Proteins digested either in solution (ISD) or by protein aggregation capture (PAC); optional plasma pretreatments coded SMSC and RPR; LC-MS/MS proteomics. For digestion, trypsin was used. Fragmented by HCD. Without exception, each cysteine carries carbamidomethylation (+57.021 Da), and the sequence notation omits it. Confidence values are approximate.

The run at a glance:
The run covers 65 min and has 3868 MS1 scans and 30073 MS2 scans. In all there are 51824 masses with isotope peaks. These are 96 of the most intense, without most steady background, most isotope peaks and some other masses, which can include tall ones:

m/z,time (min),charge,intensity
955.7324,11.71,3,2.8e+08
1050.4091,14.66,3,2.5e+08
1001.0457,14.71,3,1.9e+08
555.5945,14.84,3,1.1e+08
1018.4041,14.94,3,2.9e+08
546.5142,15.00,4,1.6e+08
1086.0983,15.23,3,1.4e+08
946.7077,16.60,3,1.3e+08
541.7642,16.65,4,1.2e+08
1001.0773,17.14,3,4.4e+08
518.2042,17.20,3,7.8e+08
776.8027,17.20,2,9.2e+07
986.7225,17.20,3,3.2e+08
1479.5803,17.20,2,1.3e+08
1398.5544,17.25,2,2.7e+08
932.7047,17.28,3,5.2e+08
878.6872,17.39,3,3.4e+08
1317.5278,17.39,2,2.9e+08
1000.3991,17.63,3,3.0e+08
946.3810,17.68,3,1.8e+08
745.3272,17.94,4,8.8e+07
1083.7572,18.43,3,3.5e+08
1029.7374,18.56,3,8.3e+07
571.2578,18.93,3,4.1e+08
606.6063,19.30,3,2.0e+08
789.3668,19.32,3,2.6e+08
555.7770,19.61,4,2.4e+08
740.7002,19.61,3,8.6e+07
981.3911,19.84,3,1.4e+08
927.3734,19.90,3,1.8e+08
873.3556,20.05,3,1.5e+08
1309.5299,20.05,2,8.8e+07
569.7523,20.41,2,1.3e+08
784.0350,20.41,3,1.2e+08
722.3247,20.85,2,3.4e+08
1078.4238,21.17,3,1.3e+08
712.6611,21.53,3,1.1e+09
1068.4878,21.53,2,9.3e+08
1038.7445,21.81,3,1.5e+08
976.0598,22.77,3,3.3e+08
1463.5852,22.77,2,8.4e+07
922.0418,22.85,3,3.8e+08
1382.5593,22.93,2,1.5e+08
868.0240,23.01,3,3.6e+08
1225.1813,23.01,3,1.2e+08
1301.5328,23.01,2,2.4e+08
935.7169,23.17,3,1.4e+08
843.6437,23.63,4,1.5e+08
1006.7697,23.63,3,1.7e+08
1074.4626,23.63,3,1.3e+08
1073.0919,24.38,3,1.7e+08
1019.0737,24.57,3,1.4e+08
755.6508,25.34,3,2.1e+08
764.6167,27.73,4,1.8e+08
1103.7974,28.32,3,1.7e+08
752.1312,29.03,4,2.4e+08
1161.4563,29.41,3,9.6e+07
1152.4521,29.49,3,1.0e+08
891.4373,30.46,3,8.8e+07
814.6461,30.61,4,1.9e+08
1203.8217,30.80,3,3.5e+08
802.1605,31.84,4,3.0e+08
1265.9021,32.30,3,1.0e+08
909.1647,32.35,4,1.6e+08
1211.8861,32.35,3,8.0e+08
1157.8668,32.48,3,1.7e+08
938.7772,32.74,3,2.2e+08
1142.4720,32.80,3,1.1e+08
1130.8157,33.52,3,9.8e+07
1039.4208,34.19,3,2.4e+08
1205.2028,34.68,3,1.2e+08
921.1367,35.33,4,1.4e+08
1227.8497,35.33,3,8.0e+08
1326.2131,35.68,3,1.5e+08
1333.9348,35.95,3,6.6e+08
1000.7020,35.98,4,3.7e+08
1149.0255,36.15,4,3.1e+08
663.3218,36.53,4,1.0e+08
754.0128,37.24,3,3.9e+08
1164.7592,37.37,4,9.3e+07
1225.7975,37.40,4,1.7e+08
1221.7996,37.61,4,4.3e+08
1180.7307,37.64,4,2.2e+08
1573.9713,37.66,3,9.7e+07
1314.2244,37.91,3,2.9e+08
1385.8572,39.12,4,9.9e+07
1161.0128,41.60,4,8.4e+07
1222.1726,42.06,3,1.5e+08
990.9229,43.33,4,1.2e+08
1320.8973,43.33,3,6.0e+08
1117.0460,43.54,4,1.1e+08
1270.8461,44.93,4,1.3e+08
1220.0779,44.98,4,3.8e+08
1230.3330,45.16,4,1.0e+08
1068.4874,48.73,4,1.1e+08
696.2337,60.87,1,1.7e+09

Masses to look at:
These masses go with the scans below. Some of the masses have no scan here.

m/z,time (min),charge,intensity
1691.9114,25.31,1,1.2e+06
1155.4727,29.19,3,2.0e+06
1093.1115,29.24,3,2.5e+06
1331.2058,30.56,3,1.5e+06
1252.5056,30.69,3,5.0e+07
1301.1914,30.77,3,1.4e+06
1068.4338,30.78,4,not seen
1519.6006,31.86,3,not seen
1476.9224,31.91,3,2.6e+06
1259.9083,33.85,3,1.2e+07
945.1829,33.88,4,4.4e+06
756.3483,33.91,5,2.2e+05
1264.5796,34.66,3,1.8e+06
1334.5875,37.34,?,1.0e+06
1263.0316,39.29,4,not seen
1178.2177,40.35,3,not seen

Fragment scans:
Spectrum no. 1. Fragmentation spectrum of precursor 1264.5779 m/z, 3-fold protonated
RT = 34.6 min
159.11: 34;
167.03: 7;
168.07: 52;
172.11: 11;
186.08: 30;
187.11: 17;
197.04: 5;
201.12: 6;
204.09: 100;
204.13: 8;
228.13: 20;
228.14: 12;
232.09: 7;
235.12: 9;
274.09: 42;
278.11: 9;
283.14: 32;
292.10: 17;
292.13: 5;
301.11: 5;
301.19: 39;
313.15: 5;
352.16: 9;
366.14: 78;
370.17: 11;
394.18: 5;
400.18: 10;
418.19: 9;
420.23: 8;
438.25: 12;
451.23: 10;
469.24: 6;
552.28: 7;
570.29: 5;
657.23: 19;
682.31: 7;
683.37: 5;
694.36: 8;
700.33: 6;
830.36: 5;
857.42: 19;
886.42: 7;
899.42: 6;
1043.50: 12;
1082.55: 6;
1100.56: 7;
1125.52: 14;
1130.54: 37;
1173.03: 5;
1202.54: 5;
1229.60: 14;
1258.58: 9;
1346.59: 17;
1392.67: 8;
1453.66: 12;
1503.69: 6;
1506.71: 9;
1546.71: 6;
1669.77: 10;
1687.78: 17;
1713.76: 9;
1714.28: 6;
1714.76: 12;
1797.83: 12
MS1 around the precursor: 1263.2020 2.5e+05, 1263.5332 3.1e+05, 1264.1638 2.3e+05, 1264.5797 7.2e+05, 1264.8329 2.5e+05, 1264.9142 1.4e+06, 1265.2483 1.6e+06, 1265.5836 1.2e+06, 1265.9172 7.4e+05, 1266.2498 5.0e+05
Likeliest peptide: no confident match

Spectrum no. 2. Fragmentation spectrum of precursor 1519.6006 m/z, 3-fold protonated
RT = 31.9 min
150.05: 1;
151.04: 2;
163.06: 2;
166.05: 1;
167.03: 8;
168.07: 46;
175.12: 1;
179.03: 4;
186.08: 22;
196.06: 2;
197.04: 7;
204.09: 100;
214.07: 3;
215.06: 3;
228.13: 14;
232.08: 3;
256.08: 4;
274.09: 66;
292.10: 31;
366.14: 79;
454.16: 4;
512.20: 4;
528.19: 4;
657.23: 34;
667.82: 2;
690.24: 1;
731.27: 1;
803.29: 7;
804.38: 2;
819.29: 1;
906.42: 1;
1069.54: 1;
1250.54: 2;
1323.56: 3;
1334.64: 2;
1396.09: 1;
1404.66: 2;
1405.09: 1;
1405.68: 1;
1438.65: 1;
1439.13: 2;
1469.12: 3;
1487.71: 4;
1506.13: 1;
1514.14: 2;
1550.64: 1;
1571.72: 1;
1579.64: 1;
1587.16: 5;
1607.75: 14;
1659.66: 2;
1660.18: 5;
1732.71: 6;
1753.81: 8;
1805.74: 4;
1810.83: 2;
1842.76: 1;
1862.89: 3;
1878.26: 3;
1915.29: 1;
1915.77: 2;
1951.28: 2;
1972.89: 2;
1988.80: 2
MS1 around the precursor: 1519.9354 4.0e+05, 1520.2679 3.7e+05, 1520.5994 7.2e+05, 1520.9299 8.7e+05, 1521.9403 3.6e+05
Likeliest peptide: no confident match

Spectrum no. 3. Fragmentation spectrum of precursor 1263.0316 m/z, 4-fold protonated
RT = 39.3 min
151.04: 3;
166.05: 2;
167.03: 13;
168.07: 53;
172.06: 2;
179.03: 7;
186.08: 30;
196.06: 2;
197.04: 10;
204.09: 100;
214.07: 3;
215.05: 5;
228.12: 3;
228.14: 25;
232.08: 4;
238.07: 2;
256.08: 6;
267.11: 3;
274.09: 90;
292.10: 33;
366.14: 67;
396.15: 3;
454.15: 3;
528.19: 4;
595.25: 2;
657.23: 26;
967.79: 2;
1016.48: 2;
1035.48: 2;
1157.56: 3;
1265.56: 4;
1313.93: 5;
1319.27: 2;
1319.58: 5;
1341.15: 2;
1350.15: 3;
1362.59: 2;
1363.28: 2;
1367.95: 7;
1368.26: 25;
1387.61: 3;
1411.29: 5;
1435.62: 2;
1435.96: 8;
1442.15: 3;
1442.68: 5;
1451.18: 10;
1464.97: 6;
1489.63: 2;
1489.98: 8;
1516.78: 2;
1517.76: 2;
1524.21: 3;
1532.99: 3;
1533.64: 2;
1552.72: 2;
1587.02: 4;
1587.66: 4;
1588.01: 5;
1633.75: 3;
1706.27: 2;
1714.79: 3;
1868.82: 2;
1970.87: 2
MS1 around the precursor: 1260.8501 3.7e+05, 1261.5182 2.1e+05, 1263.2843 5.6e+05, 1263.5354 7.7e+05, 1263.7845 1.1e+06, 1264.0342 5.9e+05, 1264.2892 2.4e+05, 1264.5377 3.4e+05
Likeliest peptide: EHEAQSN(+2350.83)ASLDVFLGHTNVEELMK (0.90)
Peaks accounted for: 204.09 [ox HexNAc], 274.09 [ox NeuAc-H2O], 366.14 [ox HexHexNAc], 168.07 [ox HexNAc-2H2O], 292.10 [ox NeuAc], 186.08 [ox HexNAc-H2O], 657.23 [ox HexHexNAcNeuAc], 1451.18 [Y1 2+], 528.19 [ox Hex2HexNAc], 267.11 [b2], 1157.56 [y10], 396.15 [b3], 1633.75 [Y3 2+], 1524.21 [Y1+Fuc 2+], 1516.78 [y13], 967.79 [Y1 3+], 1016.48 [b19-H2O 2+], 595.25 [b5], 1552.72 [Y2 2+], 1035.48 [Y2 3+]

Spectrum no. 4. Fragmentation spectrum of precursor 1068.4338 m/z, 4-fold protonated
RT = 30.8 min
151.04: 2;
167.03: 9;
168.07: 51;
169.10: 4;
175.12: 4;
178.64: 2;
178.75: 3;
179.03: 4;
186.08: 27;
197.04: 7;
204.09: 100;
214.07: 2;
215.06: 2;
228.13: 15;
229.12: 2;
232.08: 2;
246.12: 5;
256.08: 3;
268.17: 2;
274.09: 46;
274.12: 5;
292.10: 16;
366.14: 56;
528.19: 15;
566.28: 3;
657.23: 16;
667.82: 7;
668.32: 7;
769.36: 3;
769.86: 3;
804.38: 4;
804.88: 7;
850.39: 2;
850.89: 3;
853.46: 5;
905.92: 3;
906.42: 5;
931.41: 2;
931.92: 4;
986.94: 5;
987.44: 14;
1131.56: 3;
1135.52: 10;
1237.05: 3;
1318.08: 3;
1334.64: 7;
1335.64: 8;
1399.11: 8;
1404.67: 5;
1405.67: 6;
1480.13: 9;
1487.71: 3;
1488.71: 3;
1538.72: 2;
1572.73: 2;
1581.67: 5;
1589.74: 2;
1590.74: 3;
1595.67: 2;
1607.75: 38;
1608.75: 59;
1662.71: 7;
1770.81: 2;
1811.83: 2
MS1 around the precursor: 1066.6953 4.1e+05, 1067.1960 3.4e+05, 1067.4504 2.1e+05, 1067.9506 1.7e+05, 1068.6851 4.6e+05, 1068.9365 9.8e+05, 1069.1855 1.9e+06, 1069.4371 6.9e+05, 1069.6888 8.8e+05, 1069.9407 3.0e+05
Likeliest peptide: unidentified

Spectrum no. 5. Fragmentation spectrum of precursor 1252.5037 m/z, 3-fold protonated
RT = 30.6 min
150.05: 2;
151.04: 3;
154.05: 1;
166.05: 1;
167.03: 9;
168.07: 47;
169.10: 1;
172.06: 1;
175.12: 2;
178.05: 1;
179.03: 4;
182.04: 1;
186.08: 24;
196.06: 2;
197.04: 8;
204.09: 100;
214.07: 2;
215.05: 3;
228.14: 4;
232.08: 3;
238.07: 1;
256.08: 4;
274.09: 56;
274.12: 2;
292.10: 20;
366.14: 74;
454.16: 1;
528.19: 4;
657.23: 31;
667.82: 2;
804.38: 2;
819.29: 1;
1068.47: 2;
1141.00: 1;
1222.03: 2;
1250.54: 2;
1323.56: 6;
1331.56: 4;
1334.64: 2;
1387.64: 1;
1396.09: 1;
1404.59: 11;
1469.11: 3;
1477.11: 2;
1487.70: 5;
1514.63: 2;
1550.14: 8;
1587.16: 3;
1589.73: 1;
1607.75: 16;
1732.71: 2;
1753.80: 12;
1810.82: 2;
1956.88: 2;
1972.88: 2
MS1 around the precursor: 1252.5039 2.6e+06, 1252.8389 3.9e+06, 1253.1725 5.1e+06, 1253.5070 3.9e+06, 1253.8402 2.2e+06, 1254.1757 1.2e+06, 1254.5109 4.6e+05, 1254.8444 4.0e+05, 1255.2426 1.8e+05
Likeliest peptide: no reliable match

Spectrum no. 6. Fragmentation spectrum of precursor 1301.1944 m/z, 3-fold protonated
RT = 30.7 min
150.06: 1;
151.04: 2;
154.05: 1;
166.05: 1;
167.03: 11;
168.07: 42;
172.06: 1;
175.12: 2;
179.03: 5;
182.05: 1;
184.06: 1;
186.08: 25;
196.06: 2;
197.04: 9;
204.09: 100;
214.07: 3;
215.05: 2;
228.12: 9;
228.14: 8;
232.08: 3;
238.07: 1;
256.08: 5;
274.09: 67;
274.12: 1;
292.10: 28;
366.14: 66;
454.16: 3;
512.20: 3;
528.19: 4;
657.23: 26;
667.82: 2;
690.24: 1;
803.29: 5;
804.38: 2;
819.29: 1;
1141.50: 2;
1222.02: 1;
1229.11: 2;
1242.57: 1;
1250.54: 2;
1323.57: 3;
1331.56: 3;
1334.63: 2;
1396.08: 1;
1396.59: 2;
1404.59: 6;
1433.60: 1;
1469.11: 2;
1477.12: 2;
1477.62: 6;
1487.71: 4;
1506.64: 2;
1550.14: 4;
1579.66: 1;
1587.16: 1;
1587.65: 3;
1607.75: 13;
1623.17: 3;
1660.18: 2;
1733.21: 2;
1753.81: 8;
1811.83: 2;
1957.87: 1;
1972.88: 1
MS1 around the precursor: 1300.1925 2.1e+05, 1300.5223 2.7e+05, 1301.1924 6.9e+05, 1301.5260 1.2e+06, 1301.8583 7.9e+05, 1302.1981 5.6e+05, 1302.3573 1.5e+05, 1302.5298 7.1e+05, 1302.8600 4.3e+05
Likeliest peptide: none found

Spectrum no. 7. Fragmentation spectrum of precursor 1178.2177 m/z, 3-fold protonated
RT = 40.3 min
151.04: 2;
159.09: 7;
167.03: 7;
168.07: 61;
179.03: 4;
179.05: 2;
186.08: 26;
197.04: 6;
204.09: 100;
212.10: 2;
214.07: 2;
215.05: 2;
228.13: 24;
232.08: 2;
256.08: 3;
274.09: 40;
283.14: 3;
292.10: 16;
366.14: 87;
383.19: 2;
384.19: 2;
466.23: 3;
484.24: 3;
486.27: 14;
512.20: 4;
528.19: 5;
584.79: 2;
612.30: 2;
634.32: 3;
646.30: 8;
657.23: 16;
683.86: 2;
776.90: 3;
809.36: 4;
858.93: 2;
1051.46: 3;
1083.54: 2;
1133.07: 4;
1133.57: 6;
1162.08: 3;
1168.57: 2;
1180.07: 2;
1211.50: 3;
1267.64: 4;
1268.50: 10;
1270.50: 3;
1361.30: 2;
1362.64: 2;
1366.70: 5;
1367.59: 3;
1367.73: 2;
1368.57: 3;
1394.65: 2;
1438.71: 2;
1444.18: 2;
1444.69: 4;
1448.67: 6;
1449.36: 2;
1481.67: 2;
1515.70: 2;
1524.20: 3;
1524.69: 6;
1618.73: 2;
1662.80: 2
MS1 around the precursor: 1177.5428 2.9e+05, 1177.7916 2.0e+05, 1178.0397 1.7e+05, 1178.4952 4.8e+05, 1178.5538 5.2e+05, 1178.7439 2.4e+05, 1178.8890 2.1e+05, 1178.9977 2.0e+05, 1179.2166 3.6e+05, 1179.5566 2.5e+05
Likeliest peptide: TPNAVVGHYTQVVWYSSYLVGCGNAYCPNQK (0.90)
Peaks accounted for: 486.27 [y4], 1268.50 [y11], 646.30 [y5], 159.09 [W immonium], 1133.57 [b20 2+ isotope], 1524.69 [b27 2+ isotope], 1366.70 [b13], 1444.69 [b26 2+ isotope], 1133.07 [b20 2+], 809.36 [y6], 1267.64 [b12], 634.32 [b12 2+], 776.90 [b14 2+], 1367.59 [y12], 1524.20 [b27 2+], 1051.46 [y9], 1211.50 [y10], 466.23 [b5-NH3], 1083.54 [b19 2+], 683.86 [b13 2+], 1362.64 [b25 2+], 1515.70 [b27-NH3 2+], 584.79 [b11 2+], 1444.18 [b26 2+], 1168.57 [b11], 384.19 [b4]

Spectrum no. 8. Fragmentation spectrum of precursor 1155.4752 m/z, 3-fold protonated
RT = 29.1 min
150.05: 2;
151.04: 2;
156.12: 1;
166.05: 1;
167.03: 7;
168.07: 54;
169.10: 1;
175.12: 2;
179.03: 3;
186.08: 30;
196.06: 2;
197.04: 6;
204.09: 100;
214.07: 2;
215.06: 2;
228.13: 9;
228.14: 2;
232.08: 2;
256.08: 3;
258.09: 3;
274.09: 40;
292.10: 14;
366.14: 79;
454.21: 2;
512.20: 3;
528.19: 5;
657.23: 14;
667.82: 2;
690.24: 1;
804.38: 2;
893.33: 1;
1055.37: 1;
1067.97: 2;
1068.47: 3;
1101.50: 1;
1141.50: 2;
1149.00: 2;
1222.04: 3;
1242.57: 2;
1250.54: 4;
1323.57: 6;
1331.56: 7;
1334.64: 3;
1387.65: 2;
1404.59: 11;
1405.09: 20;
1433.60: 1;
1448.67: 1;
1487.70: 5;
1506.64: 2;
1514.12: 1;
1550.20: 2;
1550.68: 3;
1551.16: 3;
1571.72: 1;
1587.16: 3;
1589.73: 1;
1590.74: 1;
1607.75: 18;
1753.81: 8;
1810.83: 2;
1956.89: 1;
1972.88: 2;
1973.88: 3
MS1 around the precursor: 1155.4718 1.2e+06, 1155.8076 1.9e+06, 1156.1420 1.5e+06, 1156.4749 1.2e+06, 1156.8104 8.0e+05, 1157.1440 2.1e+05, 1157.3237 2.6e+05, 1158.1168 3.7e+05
Likeliest peptide: none found

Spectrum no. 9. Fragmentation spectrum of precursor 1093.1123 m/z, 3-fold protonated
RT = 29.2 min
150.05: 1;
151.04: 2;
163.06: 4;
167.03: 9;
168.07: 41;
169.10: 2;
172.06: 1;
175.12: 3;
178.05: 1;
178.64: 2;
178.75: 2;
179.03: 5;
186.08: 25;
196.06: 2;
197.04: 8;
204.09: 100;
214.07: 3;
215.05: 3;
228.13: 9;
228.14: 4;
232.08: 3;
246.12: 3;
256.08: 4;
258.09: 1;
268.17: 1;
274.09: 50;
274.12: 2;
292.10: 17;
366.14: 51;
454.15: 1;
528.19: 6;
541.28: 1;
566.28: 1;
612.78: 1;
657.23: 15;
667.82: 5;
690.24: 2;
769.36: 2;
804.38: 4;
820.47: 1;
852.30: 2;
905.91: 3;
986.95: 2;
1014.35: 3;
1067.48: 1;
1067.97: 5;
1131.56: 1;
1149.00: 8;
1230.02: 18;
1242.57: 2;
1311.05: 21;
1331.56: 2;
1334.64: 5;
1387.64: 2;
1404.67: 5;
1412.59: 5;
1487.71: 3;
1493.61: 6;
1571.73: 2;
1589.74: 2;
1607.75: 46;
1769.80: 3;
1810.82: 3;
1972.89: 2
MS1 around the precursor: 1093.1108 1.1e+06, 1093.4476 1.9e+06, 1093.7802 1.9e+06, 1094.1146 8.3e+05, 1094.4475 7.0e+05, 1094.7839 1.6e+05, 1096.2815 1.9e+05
Likeliest peptide: SWPAVGN(+1872.65)CSSALR (0.90)
Peaks accounted for: 204.09 [ox HexNAc], 366.14 [ox HexHexNAc], 274.09 [ox NeuAc-H2O], 1607.75 [Y1], 168.07 [ox HexNAc-2H2O], 186.08 [ox HexNAc-H2O], 292.10 [ox NeuAc], 657.23 [ox HexHexNAcNeuAc], 1149.00 [Y5 2+], 528.19 [ox Hex2HexNAc], 1404.67 [Y0], 1067.97 [Y4 2+], 804.38 [Y1 2+], 246.12 [a2], 175.12 [y1], 1810.82 [Y2], 905.91 [Y2 2+], 169.10 [int(PA)], 274.12 [b2], 986.95 [Y3 2+], 1972.89 [Y3], 1131.56 [y11], 566.28 [y11 2+], 268.17 [int(PAV)], 541.28 [b5]

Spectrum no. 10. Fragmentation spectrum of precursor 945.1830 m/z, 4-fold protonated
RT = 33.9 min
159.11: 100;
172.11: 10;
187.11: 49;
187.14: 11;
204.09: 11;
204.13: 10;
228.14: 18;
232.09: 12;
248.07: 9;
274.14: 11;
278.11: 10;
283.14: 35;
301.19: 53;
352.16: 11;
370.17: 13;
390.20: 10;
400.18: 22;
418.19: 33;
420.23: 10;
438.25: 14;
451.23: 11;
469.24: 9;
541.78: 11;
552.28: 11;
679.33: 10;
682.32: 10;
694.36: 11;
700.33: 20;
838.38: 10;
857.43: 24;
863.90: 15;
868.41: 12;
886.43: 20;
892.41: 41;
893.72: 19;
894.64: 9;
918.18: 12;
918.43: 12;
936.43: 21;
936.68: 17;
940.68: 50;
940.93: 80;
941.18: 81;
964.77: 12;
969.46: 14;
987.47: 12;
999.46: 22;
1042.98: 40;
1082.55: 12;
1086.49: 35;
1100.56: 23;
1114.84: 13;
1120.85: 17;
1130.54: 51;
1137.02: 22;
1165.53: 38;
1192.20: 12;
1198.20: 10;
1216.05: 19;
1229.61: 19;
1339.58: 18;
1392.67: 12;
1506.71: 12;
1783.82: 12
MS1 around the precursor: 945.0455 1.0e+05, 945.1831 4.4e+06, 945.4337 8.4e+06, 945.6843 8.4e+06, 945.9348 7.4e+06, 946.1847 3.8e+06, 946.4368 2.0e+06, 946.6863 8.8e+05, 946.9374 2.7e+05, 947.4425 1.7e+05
Likeliest peptide: SVSGSPGQSVTISCTGTSSDVGGYNYVSWYQQHPGK (0.99)
Peaks accounted for: 159.11 [a2], 941.18 [prec-NH3 4+ isotope], 940.93 [prec-NH3 4+], 301.19 [y3], 1130.54 [y9], 940.68 [prec-H2O 4+], 187.11 [b2], 892.41 [y15 2+], 1042.98 [y18 2+], 1165.53 [y21 2+], 1086.49 [y19 2+], 283.14 [int(PGQ)], 418.19 [b5], 857.43 [y7], 1100.56 [b12], 1137.02 [y20 2+], 400.18 [b5-H2O], 999.46 [y17 2+], 700.33 [b8], 886.43 [b10], 1216.05 [y22 2+], 1229.61 [y10], 1339.58 [y24 2+], 1120.85 [y31 3+], 863.90 [y14 2+], 969.46 [b11-H2O], 438.25 [y4], 370.17 [int(SPGQ)], 964.77 [y26 3+], 987.47 [b11], 1082.55 [b12-H2O], 1506.71 [y12], 868.41 [b10-H2O], 232.09 [int(SGS)], 1392.67 [y11], 1783.82 [y15], 274.14 [b3], 694.36 [y6], 278.11 [int(YN)], 682.32 [b8-H2O], 420.23 [y4-H2O], 204.13 [y2], 390.20 [a5], 248.07 [int(SC)], 469.24 [int(PGQSV)]

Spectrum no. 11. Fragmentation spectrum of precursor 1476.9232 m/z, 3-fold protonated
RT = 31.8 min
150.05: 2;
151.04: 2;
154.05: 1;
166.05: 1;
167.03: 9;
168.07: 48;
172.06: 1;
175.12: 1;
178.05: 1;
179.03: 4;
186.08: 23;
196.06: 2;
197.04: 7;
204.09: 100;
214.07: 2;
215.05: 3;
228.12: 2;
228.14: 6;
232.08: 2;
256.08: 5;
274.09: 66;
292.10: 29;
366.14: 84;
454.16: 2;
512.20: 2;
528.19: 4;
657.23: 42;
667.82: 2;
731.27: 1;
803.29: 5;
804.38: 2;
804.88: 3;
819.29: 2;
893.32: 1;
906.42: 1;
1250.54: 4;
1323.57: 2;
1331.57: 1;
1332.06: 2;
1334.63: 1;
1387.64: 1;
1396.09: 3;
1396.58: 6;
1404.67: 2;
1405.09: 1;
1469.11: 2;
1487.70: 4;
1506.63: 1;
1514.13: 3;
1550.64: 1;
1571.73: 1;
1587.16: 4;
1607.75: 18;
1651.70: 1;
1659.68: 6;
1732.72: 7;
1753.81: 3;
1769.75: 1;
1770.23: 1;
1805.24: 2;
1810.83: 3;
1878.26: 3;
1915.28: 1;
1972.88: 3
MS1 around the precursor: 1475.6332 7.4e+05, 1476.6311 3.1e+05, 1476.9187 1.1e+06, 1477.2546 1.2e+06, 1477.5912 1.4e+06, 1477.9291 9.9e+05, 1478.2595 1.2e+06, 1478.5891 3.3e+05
Likeliest peptide: no confident match

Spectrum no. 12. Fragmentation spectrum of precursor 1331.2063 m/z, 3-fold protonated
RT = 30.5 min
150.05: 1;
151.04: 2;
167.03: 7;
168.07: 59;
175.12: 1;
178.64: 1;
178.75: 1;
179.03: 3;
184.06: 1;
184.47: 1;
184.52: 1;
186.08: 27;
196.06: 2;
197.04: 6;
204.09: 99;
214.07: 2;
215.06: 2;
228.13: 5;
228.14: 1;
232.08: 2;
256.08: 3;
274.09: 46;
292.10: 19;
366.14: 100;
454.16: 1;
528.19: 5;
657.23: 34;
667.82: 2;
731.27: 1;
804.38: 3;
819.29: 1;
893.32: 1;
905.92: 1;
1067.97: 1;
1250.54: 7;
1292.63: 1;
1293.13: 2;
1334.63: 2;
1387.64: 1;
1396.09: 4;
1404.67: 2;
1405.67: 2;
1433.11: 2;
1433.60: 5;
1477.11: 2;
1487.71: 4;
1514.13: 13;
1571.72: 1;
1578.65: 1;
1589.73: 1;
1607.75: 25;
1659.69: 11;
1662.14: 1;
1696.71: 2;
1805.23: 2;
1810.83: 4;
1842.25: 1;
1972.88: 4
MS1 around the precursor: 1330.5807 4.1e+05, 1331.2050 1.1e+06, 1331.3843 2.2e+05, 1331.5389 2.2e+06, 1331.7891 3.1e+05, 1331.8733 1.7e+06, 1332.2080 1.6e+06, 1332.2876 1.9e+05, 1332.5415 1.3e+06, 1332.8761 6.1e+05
Likeliest peptide: unidentified

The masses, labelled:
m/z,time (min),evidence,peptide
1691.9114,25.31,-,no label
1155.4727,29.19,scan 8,no label
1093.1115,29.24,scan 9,SWPAVGN(+1872.65)CSSALR
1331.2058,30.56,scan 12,no label
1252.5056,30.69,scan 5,no label
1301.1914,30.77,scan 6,no label
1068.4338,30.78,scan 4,no label
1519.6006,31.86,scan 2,no label
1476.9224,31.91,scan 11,no label
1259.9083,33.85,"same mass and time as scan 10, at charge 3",SVSGSPGQSVTISCTGTSSDVGGYNYVSWYQQHPGK
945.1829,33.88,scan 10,SVSGSPGQSVTISCTGTSSDVGGYNYVSWYQQHPGK
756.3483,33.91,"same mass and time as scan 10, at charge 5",SVSGSPGQSVTISCTGTSSDVGGYNYVSWYQQHPGK
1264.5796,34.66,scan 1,no label
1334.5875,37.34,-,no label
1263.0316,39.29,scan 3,EHEAQSN(+2350.83)ASLDVFLGHTNVEELMK
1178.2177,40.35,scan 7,TPNAVVGHYTQVVWYSSYLVGCGNAYCPNQK